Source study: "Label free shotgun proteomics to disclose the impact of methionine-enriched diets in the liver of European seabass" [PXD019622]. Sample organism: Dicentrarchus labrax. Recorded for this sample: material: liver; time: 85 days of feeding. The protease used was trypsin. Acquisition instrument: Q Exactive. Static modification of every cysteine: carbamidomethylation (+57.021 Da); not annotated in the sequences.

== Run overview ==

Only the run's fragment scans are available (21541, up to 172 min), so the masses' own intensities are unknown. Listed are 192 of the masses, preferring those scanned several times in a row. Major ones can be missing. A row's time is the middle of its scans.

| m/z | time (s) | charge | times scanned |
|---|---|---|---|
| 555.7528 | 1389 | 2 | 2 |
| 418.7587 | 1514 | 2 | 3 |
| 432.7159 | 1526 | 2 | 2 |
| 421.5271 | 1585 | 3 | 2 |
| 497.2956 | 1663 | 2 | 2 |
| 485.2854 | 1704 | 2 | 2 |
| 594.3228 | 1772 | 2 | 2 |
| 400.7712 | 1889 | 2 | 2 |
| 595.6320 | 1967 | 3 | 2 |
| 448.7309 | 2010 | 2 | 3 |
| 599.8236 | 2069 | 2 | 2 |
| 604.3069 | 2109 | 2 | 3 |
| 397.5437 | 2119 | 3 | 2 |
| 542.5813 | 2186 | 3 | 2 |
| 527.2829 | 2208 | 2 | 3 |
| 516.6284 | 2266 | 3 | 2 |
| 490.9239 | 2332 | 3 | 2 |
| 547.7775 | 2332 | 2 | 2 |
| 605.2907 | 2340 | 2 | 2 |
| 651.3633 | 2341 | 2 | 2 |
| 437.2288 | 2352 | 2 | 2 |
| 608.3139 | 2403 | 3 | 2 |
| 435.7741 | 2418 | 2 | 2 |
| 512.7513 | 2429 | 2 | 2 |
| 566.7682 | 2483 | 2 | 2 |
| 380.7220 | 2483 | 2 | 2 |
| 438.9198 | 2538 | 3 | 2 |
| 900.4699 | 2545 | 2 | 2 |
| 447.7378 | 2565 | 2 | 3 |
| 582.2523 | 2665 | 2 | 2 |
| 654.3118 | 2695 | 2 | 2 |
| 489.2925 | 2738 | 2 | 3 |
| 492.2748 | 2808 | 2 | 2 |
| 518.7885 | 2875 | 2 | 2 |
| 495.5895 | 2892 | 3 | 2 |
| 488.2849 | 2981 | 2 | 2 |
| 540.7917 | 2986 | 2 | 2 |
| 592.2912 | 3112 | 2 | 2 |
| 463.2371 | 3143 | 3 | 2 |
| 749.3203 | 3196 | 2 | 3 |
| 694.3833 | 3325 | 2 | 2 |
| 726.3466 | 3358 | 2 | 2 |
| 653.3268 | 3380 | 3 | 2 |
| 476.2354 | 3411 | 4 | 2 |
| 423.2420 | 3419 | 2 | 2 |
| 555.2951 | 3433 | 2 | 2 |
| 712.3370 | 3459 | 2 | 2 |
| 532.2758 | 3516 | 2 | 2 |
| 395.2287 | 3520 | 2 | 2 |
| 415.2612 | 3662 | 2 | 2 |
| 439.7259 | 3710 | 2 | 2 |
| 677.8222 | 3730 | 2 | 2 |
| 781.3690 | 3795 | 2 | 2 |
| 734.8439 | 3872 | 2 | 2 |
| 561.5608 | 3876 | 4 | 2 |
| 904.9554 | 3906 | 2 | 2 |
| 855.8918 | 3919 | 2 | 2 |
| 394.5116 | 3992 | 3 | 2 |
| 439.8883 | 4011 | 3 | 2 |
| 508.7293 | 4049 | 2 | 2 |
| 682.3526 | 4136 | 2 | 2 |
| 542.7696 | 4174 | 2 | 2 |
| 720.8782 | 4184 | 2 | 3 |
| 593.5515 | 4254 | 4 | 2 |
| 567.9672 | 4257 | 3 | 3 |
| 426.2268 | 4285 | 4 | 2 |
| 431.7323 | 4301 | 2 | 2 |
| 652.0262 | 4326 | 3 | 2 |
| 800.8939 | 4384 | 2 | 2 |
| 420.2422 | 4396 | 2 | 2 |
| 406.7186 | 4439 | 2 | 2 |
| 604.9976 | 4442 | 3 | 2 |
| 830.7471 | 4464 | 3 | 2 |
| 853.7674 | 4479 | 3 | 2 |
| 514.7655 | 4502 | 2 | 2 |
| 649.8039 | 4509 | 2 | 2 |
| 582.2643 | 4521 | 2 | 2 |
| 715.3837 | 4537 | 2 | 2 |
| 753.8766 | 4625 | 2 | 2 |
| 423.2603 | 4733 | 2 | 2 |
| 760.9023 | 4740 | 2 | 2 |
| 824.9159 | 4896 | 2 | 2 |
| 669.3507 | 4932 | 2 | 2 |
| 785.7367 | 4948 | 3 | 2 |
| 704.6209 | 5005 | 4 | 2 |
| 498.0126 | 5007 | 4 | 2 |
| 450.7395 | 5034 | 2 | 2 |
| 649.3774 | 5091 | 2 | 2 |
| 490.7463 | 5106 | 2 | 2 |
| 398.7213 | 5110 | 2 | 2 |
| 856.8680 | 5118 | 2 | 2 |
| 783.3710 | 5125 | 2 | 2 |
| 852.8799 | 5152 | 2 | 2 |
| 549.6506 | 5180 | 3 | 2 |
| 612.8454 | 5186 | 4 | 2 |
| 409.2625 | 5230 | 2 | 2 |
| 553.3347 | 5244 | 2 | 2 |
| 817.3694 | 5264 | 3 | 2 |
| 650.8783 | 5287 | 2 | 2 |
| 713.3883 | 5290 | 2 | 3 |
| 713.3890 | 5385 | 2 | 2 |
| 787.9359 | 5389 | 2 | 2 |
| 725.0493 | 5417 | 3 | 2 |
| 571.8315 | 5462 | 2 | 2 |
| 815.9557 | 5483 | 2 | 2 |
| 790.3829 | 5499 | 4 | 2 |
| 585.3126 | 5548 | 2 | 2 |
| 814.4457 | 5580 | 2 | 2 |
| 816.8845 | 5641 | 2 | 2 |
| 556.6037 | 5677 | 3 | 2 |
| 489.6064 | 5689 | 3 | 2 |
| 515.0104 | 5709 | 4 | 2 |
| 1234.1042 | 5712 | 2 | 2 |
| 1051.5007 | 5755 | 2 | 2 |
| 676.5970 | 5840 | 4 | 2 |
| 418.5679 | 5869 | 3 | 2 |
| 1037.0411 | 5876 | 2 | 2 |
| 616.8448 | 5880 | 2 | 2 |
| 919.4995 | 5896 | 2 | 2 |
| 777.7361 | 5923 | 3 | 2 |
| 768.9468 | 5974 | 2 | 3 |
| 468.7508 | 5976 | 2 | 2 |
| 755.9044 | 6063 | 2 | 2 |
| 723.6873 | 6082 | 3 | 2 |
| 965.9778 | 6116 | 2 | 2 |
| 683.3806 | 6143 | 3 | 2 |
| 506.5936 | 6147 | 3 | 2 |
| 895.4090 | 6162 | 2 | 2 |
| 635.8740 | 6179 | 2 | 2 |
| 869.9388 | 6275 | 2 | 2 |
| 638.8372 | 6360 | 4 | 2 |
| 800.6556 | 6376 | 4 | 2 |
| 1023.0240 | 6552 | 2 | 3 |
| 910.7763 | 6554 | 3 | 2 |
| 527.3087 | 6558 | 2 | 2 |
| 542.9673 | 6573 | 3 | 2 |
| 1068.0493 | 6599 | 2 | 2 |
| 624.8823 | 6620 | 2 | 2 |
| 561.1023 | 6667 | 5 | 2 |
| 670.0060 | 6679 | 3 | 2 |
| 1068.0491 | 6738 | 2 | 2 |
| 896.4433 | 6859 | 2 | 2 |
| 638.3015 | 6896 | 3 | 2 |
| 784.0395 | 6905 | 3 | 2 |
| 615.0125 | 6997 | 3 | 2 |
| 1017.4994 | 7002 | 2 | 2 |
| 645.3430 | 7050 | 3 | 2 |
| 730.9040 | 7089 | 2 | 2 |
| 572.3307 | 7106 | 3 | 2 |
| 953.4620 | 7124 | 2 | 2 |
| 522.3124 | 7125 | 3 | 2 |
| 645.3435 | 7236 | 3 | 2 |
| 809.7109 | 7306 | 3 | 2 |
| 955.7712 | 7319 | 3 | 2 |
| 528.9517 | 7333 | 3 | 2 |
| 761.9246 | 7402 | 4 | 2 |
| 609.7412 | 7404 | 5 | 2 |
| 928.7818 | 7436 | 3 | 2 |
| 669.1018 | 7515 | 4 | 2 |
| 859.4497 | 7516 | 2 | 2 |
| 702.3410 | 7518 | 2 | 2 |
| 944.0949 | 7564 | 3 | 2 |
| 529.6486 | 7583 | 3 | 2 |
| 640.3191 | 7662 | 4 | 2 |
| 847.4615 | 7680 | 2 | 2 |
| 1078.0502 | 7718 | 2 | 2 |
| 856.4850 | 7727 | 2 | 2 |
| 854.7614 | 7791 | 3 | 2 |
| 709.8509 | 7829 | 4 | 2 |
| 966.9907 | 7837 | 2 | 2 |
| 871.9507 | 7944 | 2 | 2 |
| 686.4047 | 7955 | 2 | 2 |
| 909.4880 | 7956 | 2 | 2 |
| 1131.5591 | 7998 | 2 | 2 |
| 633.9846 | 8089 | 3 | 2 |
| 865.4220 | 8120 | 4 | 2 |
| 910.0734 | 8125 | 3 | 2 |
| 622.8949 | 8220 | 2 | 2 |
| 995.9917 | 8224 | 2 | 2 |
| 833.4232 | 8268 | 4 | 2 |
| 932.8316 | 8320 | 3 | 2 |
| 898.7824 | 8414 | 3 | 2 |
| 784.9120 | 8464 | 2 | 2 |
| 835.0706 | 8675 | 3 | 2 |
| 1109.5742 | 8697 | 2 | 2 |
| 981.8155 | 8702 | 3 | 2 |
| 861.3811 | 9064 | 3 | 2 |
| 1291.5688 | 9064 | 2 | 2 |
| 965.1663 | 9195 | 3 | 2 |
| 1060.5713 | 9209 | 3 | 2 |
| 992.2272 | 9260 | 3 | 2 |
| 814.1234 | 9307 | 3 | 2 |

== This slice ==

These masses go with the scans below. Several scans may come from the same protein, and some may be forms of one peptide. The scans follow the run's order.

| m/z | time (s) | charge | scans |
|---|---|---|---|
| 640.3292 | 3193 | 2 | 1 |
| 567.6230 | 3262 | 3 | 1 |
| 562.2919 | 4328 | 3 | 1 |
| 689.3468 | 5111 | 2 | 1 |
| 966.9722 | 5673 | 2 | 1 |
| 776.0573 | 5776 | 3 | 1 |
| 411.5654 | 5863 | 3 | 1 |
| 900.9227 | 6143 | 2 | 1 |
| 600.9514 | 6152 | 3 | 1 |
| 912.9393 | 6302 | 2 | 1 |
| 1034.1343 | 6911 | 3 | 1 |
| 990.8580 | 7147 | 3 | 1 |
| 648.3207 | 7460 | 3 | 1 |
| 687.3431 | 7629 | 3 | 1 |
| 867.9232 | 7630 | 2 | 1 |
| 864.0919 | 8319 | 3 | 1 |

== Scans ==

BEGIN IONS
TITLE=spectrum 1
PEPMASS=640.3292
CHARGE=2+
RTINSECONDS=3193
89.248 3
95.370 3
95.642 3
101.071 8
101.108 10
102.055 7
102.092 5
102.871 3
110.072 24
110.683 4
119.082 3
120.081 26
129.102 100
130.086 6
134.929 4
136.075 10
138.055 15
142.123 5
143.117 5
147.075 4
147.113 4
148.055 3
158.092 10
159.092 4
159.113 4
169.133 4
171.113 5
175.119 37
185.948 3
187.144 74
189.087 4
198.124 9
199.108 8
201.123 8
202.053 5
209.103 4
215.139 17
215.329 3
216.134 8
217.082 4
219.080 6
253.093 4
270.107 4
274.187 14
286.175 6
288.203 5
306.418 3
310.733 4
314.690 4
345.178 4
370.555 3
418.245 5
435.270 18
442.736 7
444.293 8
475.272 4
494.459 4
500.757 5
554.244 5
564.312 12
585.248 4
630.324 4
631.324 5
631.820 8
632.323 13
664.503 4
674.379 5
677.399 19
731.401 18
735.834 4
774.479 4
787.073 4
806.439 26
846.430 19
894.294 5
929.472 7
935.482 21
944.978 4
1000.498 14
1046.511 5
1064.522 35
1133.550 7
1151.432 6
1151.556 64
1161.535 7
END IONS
Peptide candidates:
- KSEEEIEFLR (0.99)
From: Eukaryotic translation initiation factor 3 subunit L (EIF3L, A0A8C4ETX0)
Peak labels:
- y1, 175.119
- y2, 288.203
- y3, 435.270
- y4, 564.312
- y5, 677.399
- y6, 806.439
- y7, 935.482
- y8, 1064.522
- y9, 1151.556
- b2, 216.134
- b3, 345.178
- y1-NH3, 158.092
- y3-NH3, 418.245
- y8-H2O, 1046.511
- y9-H2O, 1133.550
- b2-H2O, 198.124
- b2-NH3, 199.108
- b5-H2O, 585.248
- a1, 101.108
- precursor-H2O++, 631.324
- precursor-NH3++, 631.820
- E immonium, 102.055
- F immonium, 120.081

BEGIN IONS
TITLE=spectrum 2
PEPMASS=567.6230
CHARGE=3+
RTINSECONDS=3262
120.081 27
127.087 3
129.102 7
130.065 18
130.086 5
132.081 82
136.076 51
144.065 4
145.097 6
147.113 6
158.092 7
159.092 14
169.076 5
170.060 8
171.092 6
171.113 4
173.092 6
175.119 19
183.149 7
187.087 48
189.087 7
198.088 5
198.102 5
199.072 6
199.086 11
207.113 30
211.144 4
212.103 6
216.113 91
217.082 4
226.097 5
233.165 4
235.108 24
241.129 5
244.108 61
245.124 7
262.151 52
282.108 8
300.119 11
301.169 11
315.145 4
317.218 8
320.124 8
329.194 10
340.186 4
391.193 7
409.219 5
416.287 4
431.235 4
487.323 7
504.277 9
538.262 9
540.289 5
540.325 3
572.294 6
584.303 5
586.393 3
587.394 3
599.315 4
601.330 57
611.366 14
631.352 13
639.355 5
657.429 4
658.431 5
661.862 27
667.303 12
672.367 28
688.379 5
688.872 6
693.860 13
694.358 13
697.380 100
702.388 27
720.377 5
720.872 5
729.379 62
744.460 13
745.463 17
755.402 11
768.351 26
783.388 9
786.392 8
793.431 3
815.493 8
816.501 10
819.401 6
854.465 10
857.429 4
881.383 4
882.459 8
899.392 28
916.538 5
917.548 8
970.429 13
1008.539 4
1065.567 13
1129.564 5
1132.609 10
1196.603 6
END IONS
Peptide candidates:
- GWATRPNVM(ox)APLESR (0.99)
From: Enoyl reductase (ER) domain-containing protein (A0A8P4G658)
Peak labels:
- y1, 175.119
- y2, 262.151
- y3, 391.193
- y4, 504.277
- y5, 601.330
- y5++, 301.169
- y6, 672.367
- y7, 819.401
- y10, 1129.564
- y12++, 693.860
- y13++, 729.379
- b2, 244.108
- b3, 315.145
- b5, 572.294
- b7, 783.388
- b8, 882.459
- y1-NH3, 158.092
- y2-NH3, 245.124
- y5-NH3, 584.303
- y7-CH4SO, 755.402
- y10-CH4SO, 1065.567
- y12-CH4SO++, 661.862
- y13-CH4SO++, 697.380
- y13-H2O++, 720.377
- y13-NH3++, 720.872
- b2-H2O, 226.097
- a2, 216.113
- a8, 854.465
- int ATR, 329.194
- int PLE, 340.186
- W immonium, 159.092
- y12++ isotope, 694.358
Probable co-eluting peptide: DTTASAVAVGLK, 2+, precursor 566.81. Ions: y1 147.113, b2 217.082, y3 317.218, y4 416.287, y5 487.323, y6 586.393, y7 657.429, y8 744.460, y9 815.493

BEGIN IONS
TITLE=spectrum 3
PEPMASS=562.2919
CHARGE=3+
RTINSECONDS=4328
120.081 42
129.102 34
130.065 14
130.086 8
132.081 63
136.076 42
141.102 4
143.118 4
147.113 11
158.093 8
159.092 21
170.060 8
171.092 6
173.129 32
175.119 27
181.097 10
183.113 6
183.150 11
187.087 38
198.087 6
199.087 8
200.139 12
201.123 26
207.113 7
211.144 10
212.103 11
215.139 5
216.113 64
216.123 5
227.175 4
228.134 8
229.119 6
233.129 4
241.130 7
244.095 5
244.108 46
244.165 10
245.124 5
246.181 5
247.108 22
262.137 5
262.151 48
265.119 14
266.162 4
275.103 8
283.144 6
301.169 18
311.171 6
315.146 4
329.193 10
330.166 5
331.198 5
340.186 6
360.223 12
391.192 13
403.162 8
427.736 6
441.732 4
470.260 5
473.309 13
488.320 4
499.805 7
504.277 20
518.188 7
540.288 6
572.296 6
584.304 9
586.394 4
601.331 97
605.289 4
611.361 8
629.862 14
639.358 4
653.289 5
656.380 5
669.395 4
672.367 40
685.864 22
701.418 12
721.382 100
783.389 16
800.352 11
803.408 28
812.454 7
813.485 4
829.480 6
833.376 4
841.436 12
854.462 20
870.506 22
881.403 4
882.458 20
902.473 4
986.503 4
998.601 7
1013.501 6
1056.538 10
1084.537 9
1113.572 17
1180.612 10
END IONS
Compared with scan 2, this peptide measures about 15.99 Da lighter. Shared peaks include that scan's b8, y1, y2, y3, y4, y5, y5++ and y6. Shifted by that mass, divided by the ion's charge: scan 2's y7 to 803.408, y10 to 1113.572, y12++ to 685.864, y13++ to 721.382.
Peptide candidates:
- GWATRPNVMAPLESR (0.99)
From: Enoyl reductase (ER) domain-containing protein (A0A8P4G658)
Peak labels:
- y1, 175.119
- y2, 262.151
- y3, 391.192
- y4, 504.277
- y5, 601.331
- y5++, 301.169
- y6, 672.367
- y7, 803.408
- y8, 902.473
- y10, 1113.572
- y12++, 685.864
- y13++, 721.382
- b2, 244.108
- b3, 315.146
- b5, 572.296
- b7, 783.389
- b8, 882.458
- b8++, 441.732
- b9, 1013.501
- b10, 1084.537
- y1-NH3, 158.093
- y2-NH3, 245.124
- y5-NH3, 584.304
- a2, 216.113
- a8, 854.462
- a10, 1056.538
- int PL-CO, 183.150
- int PL, 211.144
- int PN, 212.103
- int PNV, 311.171
- int ATR, 329.193
- int LES, 330.166
- int PLE, 340.186
- W immonium, 159.092

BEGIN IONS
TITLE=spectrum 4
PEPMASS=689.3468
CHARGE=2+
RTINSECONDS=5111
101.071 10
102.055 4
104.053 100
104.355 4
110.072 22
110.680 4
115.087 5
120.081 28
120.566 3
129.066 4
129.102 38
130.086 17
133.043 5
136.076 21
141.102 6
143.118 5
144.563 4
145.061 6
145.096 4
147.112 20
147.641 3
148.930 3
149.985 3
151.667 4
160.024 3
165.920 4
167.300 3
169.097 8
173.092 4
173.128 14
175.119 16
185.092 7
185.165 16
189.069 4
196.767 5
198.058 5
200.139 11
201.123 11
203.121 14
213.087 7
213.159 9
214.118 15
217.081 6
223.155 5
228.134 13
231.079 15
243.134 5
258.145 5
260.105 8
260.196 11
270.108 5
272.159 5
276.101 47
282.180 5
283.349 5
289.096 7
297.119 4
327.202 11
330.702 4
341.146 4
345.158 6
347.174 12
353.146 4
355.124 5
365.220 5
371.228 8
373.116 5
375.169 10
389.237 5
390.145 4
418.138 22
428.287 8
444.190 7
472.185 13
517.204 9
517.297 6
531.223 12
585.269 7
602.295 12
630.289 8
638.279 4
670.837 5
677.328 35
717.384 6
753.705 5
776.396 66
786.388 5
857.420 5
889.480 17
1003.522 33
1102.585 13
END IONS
Peptide candidates:
- SGMVNIVCQELK (0.99)
From: Protein transport protein Sec24C (sec24c, A0A8C4IK23)
Peak labels:
- y1, 147.112
- y2, 260.196
- y3, 389.237
- y4, 517.297
- y5, 677.328
- y6, 776.396
- y7, 889.480
- y8, 1003.522
- y9, 1102.585
- b2, 145.061
- b3, 276.101
- b4, 375.169
- b6, 602.295
- y1-H2O, 129.102
- y1-NH3, 130.086
- y3-H2O, 371.228
- b5-NH3, 472.185
- b6-NH3, 585.269
- a4, 347.174
- int IV-CO, 185.165
- int GM, 189.069
- int NI-CO, 200.139
- int IV, 213.159
- int VN, 214.118
- int NI, 228.134
- int EL, 243.134
- int VC, 260.105
- int CQ, 289.096
- int VNI, 327.202
- int MVN, 345.158
- int CQE, 418.138
- int VCQE, 517.204
- int CQEL, 531.223
- Q immonium, 101.071
- E immonium, 102.055
- M immonium, 104.053
- C(cam) immonium, 133.043

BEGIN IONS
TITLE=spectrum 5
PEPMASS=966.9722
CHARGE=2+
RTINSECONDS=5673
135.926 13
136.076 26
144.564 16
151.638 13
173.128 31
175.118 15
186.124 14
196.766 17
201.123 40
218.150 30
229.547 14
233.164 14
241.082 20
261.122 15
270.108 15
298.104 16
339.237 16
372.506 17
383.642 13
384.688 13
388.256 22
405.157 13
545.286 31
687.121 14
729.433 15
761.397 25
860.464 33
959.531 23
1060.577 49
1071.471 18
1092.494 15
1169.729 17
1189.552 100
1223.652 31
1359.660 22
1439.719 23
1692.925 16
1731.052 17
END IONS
Peptide candidates:
- GTSTFSEYTVVNQMAVAK (0.90)
From: Enoyl reductase (ER) domain-containing protein (A0A8P4G658)
Peak labels:
- y2, 218.150
- y4, 388.256
- y7, 761.397
- y8, 860.464
- y9, 959.531
- y10, 1060.577
- y11, 1223.652
- y13, 1439.719
- y2-NH3, 201.123
- Y immonium, 136.076

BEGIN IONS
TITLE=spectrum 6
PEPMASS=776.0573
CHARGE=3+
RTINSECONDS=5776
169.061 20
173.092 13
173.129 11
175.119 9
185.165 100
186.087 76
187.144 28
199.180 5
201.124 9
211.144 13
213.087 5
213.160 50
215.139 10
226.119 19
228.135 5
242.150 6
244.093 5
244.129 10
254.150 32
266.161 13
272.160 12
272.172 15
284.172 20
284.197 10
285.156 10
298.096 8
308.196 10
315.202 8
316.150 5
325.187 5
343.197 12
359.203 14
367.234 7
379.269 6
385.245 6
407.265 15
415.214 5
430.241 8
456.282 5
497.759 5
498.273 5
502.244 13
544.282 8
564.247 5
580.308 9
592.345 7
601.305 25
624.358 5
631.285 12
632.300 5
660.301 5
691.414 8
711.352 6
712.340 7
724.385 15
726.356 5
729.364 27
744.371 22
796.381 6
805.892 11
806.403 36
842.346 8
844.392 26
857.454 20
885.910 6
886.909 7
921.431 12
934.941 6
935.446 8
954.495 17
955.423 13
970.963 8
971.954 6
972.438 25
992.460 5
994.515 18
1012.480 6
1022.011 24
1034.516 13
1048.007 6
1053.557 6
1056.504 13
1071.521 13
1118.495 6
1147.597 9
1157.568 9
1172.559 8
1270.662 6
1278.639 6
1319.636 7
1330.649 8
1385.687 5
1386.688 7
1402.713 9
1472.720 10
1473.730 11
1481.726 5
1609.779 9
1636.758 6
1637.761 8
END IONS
Peptide candidates:
- IVATAVCHSDLYHLLESMHK as its M+2 isotope (0.99)
From: Enoyl reductase (ER) domain-containing protein (A0A8P4G658)
Peak labels:
- y2, 284.172
- y3, 415.214
- y4, 502.244
- y5, 631.285
- y5++, 316.150
- y6, 744.371
- y7, 857.454
- y8, 994.515
- y8++, 497.759
- y9, 1157.568
- y10, 1270.662
- y11, 1385.687
- y12, 1472.720
- y13, 1609.779
- y15++, 934.941
- y18++, 1056.504
- b2, 213.160
- b3, 284.197
- b4, 385.245
- b5, 456.282
- b12, 1330.649
- y2-H2O, 266.161
- y6-H2O, 726.356
- y13-H2O++, 796.381
- y17-NH3++, 1012.480
- b4-H2O, 367.234
- a2, 185.165
- int ATA-H2O, 226.119
- int ATA, 244.129
- int VAT-H2O, 254.150
- int VAT, 272.160
- int VATA, 343.197
- y15++ isotope, 935.446
- y11 isotope, 1386.688
- y12 isotope, 1473.730

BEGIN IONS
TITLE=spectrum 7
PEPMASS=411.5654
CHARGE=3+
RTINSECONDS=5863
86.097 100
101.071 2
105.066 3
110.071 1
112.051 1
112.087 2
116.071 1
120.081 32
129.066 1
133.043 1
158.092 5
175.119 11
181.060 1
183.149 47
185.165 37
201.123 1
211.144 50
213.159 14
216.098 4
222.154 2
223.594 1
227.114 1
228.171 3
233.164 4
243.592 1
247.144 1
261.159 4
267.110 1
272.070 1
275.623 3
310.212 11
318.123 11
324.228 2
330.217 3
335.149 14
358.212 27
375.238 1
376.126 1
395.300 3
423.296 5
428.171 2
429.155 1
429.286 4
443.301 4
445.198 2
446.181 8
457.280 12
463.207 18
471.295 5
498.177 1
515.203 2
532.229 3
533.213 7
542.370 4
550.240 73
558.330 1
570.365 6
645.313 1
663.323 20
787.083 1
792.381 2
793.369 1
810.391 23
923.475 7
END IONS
Peptide candidates:
- VLPLFISQCR (0.99)
From: Enoyl reductase (ER) domain-containing protein (A0A8P4G658)
Peak labels:
- y1, 175.119
- y2, 335.149
- y3, 463.207
- y4, 550.240
- y4++, 275.623
- y5, 663.323
- y6, 810.391
- y7, 923.475
- b2, 213.159
- b3, 310.212
- b4, 423.296
- b5, 570.365
- y1-NH3, 158.092
- y2-NH3, 318.123
- y3-H2O, 445.198
- y3-NH3, 446.181
- y3-NH3++, 223.594
- y4-H2O, 532.229
- y4-NH3, 533.213
- y4-NH3++, 267.110
- y5-H2O, 645.313
- y6-H2O, 792.381
- y6-NH3, 793.369
- a2, 185.165
- a4, 395.300
- a5, 542.370
- int LP-CO, 183.149
- int IS, 201.123
- int LP, 211.144
- int SQ, 216.098
- int LF-CO, 233.164
- int LF, 261.159
- int LPL, 324.228
- int PLF, 358.212
- int SQC, 376.126
- int LPLF, 471.295
- int PLFIS, 558.330
- L/I immonium, 86.097
- Q immonium, 101.071
- R-NH3 immonium, 112.087
- F immonium, 120.081
- C(cam) immonium, 133.043

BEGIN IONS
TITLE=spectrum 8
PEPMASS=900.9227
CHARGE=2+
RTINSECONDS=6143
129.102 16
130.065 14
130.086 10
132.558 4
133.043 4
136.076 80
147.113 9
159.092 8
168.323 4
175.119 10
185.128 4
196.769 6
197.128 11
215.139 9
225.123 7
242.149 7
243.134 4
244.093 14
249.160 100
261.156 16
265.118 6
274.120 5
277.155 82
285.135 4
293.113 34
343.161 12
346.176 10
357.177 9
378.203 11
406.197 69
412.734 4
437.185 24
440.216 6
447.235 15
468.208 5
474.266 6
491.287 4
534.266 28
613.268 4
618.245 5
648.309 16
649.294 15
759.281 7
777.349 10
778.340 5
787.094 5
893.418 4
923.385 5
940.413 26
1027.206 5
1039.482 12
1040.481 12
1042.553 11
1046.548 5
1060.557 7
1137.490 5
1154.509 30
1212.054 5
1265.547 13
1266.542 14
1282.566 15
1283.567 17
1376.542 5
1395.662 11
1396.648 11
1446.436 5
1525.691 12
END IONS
Peptide candidates:
- IYEIQDVYENSWNK (0.99)
From: Eukaryotic translation initiation factor 3 subunit L (EIF3L, A0A8C4ETX0)
Peak labels:
- y1, 147.113
- y2, 261.156
- y3, 447.235
- y4, 534.266
- y5, 648.309
- y6, 777.349
- y7, 940.413
- y8, 1039.482
- y9, 1154.509
- y10, 1282.566
- y11, 1395.662
- b2, 277.155
- b3, 406.197
- y1-H2O, 129.102
- y1-NH3, 130.086
- y7-NH3, 923.385
- y9-NH3, 1137.490
- y10-NH3, 1265.547
- a2, 249.160
- a3, 378.203
- int EI-CO, 215.139
- int EI-H2O, 225.123
- int IQ, 242.149
- int EI, 243.134
- int QD, 244.093
- int YE-CO, 265.118
- int SW, 274.120
- int YE, 293.113
- int QDV, 343.161
- int IQD, 357.177
- Y immonium, 136.076
- W immonium, 159.092
- y8 isotope, 1040.481
- y10-NH3 isotope, 1266.542
- y10 isotope, 1283.567

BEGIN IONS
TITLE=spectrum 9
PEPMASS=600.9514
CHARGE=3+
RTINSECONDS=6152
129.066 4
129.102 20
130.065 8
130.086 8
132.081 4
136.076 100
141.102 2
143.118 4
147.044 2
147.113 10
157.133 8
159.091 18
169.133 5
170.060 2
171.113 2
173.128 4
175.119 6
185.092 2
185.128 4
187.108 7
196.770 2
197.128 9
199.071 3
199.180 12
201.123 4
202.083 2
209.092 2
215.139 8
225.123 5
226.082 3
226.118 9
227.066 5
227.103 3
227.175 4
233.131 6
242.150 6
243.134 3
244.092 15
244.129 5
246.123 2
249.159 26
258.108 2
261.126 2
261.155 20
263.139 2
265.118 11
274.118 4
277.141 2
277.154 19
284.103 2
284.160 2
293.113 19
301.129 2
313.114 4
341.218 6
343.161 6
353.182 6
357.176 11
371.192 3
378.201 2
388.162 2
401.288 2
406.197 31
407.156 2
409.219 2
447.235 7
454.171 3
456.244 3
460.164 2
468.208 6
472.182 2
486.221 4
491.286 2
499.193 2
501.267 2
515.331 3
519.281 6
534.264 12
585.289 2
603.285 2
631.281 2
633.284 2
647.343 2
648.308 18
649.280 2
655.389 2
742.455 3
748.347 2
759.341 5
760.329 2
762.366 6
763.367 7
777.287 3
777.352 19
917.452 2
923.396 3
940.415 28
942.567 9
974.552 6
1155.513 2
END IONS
Same neutral mass as scan 8, in a different charge state and at about the same time. The peaks in common include that scan's b3, y1, y2, y3, y4, y5, y6 and y7.
Peptide candidates:
- IYEIQDVYENSWNK (0.99)
From: Eukaryotic translation initiation factor 3 subunit L (EIF3L, A0A8C4ETX0)
Peak labels:
- y1, 147.113
- y2, 261.155
- y3, 447.235
- y4, 534.264
- y5, 648.308
- y6, 777.352
- y7, 940.415
- b2, 277.154
- b3, 406.197
- b4, 519.281
- b5, 647.343
- b6, 762.366
- y1-H2O, 129.102
- y1-NH3, 130.086
- y2-NH3, 244.129
- y5-NH3, 631.281
- y6-H2O, 759.341
- y6-NH3, 760.329
- y7-NH3, 923.396
- b4-H2O, 501.267
- a2, 249.159
- a3, 378.201
- a4, 491.286
- int NS, 202.083
- int EI-CO, 215.139
- int EI-H2O, 225.123
- int IQ, 242.150
- int EI, 243.134
- int QD, 244.092
- int SW-CO, 246.123
- int VY, 263.139
- int YE-CO, 265.118
- int SW, 274.118
- int YE, 293.113
- int WN, 301.129
- int QDV, 343.161
- int EIQ-H2O, 353.182
- int IQD, 357.176
- int EIQ, 371.192
- int NSW, 388.162
- int YEN, 407.156
- int IQDV, 456.244
- int EIQD, 486.221
- Y immonium, 136.076
- W immonium, 159.091

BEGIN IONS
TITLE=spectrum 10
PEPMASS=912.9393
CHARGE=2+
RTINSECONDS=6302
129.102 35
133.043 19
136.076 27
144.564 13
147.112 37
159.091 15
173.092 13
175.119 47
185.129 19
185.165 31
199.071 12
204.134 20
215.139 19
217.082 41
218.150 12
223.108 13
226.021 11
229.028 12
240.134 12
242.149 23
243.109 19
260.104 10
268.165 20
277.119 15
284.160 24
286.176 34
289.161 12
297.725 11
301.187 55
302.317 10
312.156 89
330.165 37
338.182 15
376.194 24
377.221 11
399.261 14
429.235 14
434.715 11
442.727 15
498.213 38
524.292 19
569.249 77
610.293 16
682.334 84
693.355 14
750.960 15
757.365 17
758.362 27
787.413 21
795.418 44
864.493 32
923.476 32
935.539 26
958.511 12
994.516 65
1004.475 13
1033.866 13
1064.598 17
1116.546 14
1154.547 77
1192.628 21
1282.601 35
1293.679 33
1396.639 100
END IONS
Peptide candidates:
- DTLVNQCAQILACYR (0.99)
From: Protein transport protein Sec24C (sec24c, A0A8C4IK23)
Peak labels:
- y1, 175.119
- y2, 338.182
- y3, 498.213
- y4, 569.249
- y5, 682.334
- y6, 795.418
- y7, 923.476
- y8, 994.516
- y9, 1154.547
- y10, 1282.601
- y11, 1396.639
- b2, 217.082
- b3, 330.165
- b4, 429.235
- b2-H2O, 199.071
- b3-H2O, 312.156
- int LA, 185.129
- int TL, 215.139
- int QI, 242.149
- int NQ, 243.109
- C(cam) immonium, 133.043
- Y immonium, 136.076

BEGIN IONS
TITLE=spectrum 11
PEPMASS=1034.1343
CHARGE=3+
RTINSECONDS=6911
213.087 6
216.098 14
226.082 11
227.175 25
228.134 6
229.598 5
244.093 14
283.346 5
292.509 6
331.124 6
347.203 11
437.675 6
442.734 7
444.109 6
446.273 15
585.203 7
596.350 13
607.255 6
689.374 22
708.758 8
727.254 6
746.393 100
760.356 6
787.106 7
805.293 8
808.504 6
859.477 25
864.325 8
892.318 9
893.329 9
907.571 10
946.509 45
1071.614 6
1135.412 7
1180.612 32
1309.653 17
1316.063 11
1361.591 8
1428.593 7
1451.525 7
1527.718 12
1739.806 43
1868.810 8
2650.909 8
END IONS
Peptide candidates:
- LLNESGYCTGHEPDSMEFSSLGGWVATR (0.90)
From: Alkylglycerone-phosphate synthase (agps, A0A8P4K9Y8)
Peak labels:
- y3, 347.203
- y4, 446.273
- y6, 689.374
- y7, 746.393
- y8, 859.477
- y9, 946.509
- y11, 1180.612
- y12, 1309.653
- y14, 1527.718
- y16, 1739.806
- y24++, 1316.063
- b2, 227.175
- y26-H2O++, 1428.593
- b7-NH3, 760.356
- int PD, 213.087
- int NE-CO, 216.098
- int NE-H2O, 226.082
- int LN, 228.134
- int NE, 244.093
- int NES, 331.124

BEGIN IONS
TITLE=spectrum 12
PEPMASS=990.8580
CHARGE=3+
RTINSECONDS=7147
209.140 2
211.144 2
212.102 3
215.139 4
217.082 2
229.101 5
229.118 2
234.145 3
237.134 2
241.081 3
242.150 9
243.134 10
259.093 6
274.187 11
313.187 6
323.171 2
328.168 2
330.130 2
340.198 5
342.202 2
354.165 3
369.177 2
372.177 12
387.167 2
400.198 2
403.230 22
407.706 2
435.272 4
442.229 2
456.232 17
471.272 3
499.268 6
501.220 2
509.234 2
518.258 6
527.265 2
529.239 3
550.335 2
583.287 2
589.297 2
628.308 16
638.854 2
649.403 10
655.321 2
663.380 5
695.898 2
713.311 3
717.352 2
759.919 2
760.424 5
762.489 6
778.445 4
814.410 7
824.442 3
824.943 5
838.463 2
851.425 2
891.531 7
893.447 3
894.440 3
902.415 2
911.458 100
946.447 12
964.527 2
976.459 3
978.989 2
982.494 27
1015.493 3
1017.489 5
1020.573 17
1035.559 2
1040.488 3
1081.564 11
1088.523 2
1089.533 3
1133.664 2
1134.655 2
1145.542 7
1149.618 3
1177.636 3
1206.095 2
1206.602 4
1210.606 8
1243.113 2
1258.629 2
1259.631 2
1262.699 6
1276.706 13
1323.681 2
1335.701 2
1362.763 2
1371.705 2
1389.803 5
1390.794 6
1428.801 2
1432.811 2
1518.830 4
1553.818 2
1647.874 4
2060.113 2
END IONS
Peptide candidates:
- AAVAWEPNKPLVIEEIEVAPPQAN(deam)EVR (0.99)
From: Enoyl reductase (ER) domain-containing protein (A0A8P4G658)
Peak labels:
- y2, 274.187
- y3, 403.230
- y4, 518.258
- y5, 589.297
- y6, 717.352
- y7, 814.410
- y7++, 407.706
- y8, 911.458
- y8++, 456.232
- y9, 982.494
- y10, 1081.564
- y11, 1210.606
- y12, 1323.681
- b3, 242.150
- b4, 313.187
- b5, 499.268
- b6, 628.308
- b11, 1177.636
- b12, 1276.706
- b12++, 638.854
- b14, 1518.830
- b14++, 759.919
- b15, 1647.874
- b15++, 824.442
- b19, 2060.113
- y8-H2O, 893.447
- y8-NH3, 894.440
- a5, 471.272
- int PL, 211.144
- int PN, 212.102
- int IE-CO, 215.139
- int EV, 229.118
- int EE-H2O, 241.081
- int IE, 243.134
- int EE, 259.093
- int PPQ, 323.171
- int PNK, 340.198
- int VIE, 342.202
- int IEE-H2O, 354.165
- int IEE, 372.177
- int AWE, 387.167
- int EEIE, 501.220
- int PPQAN(deam), 509.234
- int PNKPL, 550.335
- int PNKPLV, 649.403
- b15++ isotope, 824.943

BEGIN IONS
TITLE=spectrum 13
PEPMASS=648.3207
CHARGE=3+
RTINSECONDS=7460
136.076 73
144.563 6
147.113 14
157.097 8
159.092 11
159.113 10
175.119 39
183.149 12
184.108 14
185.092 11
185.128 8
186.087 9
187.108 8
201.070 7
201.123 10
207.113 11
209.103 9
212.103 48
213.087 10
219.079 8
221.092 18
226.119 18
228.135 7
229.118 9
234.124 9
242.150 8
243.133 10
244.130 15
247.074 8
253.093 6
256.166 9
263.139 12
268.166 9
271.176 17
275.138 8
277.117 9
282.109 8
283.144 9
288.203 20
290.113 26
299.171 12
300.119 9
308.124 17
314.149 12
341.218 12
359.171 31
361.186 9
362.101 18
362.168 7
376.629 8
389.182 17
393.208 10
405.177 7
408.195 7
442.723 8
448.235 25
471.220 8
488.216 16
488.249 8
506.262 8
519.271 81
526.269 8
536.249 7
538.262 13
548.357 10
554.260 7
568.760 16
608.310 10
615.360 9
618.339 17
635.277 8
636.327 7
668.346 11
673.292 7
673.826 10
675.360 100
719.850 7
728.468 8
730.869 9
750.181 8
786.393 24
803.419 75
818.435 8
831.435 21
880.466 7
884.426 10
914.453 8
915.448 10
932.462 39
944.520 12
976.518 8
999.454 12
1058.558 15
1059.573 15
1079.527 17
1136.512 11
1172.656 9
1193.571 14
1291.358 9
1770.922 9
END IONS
Peptide candidates:
- YGSVVFPNFEQGVACLR (0.99)
From: Alkylglycerone-phosphate synthase (agps, A0A8P4K9Y8)
Peak labels:
- y1, 175.119
- y2, 288.203
- y3, 448.235
- y4, 519.271
- y5, 618.339
- y6, 675.360
- y7, 803.419
- y8, 932.462
- y9, 1079.527
- y10, 1193.571
- b2, 221.092
- b3, 308.124
- b5, 506.262
- y2-NH3, 271.176
- y7-NH3, 786.393
- y8-H2O, 914.453
- b3-H2O, 290.113
- b4-H2O, 389.182
- b5-H2O, 488.249
- int GV, 157.097
- int SV-CO, 159.113
- int PN-CO, 184.108
- int QG, 186.087
- int SV, 187.108
- int PN, 212.103
- int GSV-H2O, 226.119
- int GVA, 228.135
- int GSV, 244.130
- int FE, 277.117
- int FPN, 359.171
- int FEQ, 405.177
- int PNFE, 488.216
- int PNFEQG, 673.292
- Y immonium, 136.076

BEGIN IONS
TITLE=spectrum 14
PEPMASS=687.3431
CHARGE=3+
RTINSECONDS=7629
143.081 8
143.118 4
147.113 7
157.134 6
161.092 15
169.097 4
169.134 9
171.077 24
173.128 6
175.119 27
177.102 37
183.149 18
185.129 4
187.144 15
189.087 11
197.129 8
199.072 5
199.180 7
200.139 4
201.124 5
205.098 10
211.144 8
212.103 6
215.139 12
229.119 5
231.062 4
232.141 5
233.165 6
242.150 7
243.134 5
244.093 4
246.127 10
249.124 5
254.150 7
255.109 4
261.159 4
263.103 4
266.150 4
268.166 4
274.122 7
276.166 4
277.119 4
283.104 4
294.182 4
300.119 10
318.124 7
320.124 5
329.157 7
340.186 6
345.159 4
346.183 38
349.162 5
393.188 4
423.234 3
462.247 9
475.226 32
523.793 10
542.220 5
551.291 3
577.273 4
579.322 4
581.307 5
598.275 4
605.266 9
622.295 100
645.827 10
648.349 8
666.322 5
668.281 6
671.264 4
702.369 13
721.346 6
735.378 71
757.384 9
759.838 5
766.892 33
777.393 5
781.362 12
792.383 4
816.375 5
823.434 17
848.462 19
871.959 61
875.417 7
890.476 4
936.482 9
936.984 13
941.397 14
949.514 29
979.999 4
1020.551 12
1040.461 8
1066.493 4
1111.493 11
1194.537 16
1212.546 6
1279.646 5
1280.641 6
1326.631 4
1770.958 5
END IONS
Peptide candidates:
- GFDPNHLCVATLLFEGNR (0.90)
From: Alkylglycerone-phosphate synthase (agps, A0A8P4K9Y8)
Peak labels:
- y1, 175.119
- y3, 346.183
- y4, 475.226
- y5, 622.295
- y6, 735.378
- y7, 848.462
- y8, 949.514
- y9, 1020.551
- y11, 1279.646
- b2, 205.098
- b3, 320.124
- b6, 668.281
- b7, 781.362
- b8, 941.397
- b9, 1040.461
- b10, 1111.493
- b11, 1212.546
- y3-NH3, 329.157
- y5-NH3, 605.266
- b11-H2O, 1194.537
- a2, 177.102
- int TL-CO, 187.144
- int TL-H2O, 197.129
- int PN, 212.103
- int TL, 215.139
- int LF-CO, 233.165
- int LC-CO, 246.127
- int FE-CO, 249.124
- int LF, 261.159
- int FD, 263.103
- int LC, 274.122
- int FE, 277.119
- int PNH, 349.162
- int PNHL, 462.247
- int PNHLCV, 721.346
- y11 isotope, 1280.641

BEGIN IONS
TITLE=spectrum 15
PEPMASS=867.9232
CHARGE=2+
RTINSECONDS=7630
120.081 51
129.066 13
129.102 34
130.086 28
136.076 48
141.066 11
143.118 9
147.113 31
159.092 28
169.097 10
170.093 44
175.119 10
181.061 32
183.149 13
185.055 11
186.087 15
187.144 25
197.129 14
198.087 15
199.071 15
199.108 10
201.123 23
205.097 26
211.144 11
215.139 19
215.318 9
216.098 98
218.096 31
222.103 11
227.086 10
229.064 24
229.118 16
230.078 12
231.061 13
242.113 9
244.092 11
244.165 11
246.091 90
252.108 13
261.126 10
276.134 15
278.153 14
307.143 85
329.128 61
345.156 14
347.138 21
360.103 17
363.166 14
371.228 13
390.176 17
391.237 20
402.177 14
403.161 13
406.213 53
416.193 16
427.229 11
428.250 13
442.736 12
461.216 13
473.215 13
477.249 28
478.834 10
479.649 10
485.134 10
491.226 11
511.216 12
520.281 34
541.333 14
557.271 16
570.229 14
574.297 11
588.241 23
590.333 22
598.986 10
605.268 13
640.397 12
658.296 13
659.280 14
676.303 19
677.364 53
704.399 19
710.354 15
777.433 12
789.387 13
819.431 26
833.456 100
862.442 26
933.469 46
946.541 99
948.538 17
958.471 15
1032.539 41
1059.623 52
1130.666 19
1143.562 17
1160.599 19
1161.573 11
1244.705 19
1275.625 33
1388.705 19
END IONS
Peptide candidates:
- NMTLDQVNDAIELMK (0.99)
From: Enoyl reductase (ER) domain-containing protein (A0A8P4G658)
Peak labels:
- y1, 147.113
- y2, 278.153
- y3, 391.237
- y4, 520.281
- y6, 704.399
- y7, 819.431
- y8, 933.469
- y9, 1032.539
- y10, 1160.599
- y11, 1275.625
- y12, 1388.705
- b2, 246.091
- b3, 347.138
- y1-H2O, 129.102
- y1-NH3, 130.086
- y2-NH3, 261.126
- y10-NH3, 1143.562
- b2-NH3, 229.064
- b3-H2O, 329.128
- a2, 218.096

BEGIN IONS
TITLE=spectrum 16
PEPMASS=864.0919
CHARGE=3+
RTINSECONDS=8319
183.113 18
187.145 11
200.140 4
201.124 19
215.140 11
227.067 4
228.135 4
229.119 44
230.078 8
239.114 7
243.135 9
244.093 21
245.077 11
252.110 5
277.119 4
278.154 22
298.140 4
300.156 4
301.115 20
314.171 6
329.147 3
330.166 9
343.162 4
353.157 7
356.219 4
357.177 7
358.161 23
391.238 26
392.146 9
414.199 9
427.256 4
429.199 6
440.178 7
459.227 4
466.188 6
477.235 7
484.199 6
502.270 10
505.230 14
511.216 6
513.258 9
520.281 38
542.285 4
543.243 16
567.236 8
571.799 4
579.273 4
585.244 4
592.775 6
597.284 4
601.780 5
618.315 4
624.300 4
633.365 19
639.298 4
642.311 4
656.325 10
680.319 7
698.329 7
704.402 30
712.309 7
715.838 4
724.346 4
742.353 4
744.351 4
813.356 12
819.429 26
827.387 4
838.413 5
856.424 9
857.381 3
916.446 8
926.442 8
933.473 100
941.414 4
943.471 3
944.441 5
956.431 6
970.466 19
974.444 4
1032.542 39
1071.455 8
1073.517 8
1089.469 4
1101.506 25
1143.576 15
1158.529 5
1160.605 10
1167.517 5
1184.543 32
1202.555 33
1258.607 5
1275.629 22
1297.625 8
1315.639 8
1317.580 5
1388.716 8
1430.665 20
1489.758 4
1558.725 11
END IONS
Compared with scan 15, this peptide measures about 855.42 Da heavier. Shared peaks include scan 15's y4, y6, y7, y8, y9, y10, y11 and y12. Shifted by that mass: scan 15's b2 to 1101.506 (b9 here), b3 to 1202.555 (b10 here).
Peptide candidates:
- LDEFITHNMTLDQVNDAIELMK (0.99)
From: Enoyl reductase (ER) domain-containing protein (A0A8P4G658)
Peak labels:
- y2, 278.154
- y3, 391.238
- y4, 520.281
- y5, 633.365
- y6, 704.402
- y7, 819.429
- y8, 933.473
- y9, 1032.542
- y10, 1160.605
- y11, 1275.629
- y12, 1388.716
- y13, 1489.758
- b2, 229.119
- b3, 358.161
- b4, 505.230
- b5, 618.315
- b7, 856.424
- b8, 970.466
- b9, 1101.506
- b10, 1202.555
- b10++, 601.780
- b11, 1315.639
- b12, 1430.665
- b12++, 715.838
- b13, 1558.725
- y4-H2O, 502.270
- y8-NH3, 916.446
- y10-NH3, 1143.576
- y10-H2O++, 571.799
- y11-NH3, 1258.607
- b7-H2O, 838.413
- b10-H2O, 1184.543
- b10-H2O++, 592.775
- b11-H2O, 1297.625
- a2, 201.124
- a3, 330.166
- a4, 477.235
- a9, 1073.517
- int IT-CO, 187.145
- int QV-CO, 200.140
- int IT, 215.140
- int DE-H2O, 227.067
- int QV, 228.135
- int ND, 230.078
- int TH, 239.114
- int IE, 243.135
- int DQ, 244.093
- int DE, 245.077
- int HN, 252.110
- int EF, 277.119
- int DAI, 300.156
- int NDA, 301.115
- int AIE, 314.171
- int VND, 329.147
- int DQV, 343.162
- int THN, 353.157
- int IEL, 356.219
- int LDQ, 357.177
- int DEF, 392.146
- int NDAI, 414.199
- int AIEL, 427.256
- int DAIE, 429.199
- int THNM, 484.199

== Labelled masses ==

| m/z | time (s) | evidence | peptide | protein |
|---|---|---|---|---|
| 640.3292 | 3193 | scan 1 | KSEEEIEFLR | EIF3L |
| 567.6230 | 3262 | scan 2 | GWATRPNVM(ox)APLESR | Enoyl reductase (ER) domain-containing protein (A0A8P4G658) |
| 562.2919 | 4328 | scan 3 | GWATRPNVMAPLESR | Enoyl reductase (ER) domain-containing protein (A0A8P4G658) |
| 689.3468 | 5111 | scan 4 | SGMVNIVCQELK | sec24c |
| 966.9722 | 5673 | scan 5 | GTSTFSEYTVVNQMAVAK | Enoyl reductase (ER) domain-containing protein (A0A8P4G658) |
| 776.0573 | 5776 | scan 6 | IVATAVCHSDLYHLLESMHK as its M+2 isotope | Enoyl reductase (ER) domain-containing protein (A0A8P4G658) |
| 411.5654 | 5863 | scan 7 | VLPLFISQCR | Enoyl reductase (ER) domain-containing protein (A0A8P4G658) |
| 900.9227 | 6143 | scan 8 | IYEIQDVYENSWNK | EIF3L |
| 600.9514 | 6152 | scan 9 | IYEIQDVYENSWNK | EIF3L |
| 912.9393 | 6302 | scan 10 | DTLVNQCAQILACYR | sec24c |
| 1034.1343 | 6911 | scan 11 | LLNESGYCTGHEPDSMEFSSLGGWVATR | agps |
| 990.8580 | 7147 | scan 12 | AAVAWEPNKPLVIEEIEVAPPQAN(deam)EVR | Enoyl reductase (ER) domain-containing protein (A0A8P4G658) |
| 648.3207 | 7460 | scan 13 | YGSVVFPNFEQGVACLR | agps |
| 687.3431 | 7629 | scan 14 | GFDPNHLCVATLLFEGNR | agps |
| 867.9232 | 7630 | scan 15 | NMTLDQVNDAIELMK | Enoyl reductase (ER) domain-containing protein (A0A8P4G658) |
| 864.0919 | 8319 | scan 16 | LDEFITHNMTLDQVNDAIELMK | Enoyl reductase (ER) domain-containing protein (A0A8P4G658) |

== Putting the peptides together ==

- Scans 1, 8 and 9: 2 peptides of Eukaryotic translation initiation factor 3 subunit L (EIF3L, A0A8C4ETX0). These scans cover residues 88-101 and 207-216 of its 577 residues.
- Scans 2, 3, 5, 6, 7, 12, 15 and 16: 7 peptides of Enoyl reductase (ER) domain-containing protein (A0A8P4G658). These scans cover residues 45-71, 74-93, 124-133, 149-163, 176-193 and 375-396 of its 410 residues.
- Scans 4 and 10: 2 peptides of Protein transport protein Sec24C (sec24c, A0A8C4IK23). These scans cover residues 701-712 and 1053-1067 of its 1276 residues.
- Scans 11, 13 and 14: 3 peptides of Alkylglycerone-phosphate synthase (agps, A0A8P4K9Y8). These scans cover residues 266-293, 366-382 and 433-450 of its 634 residues.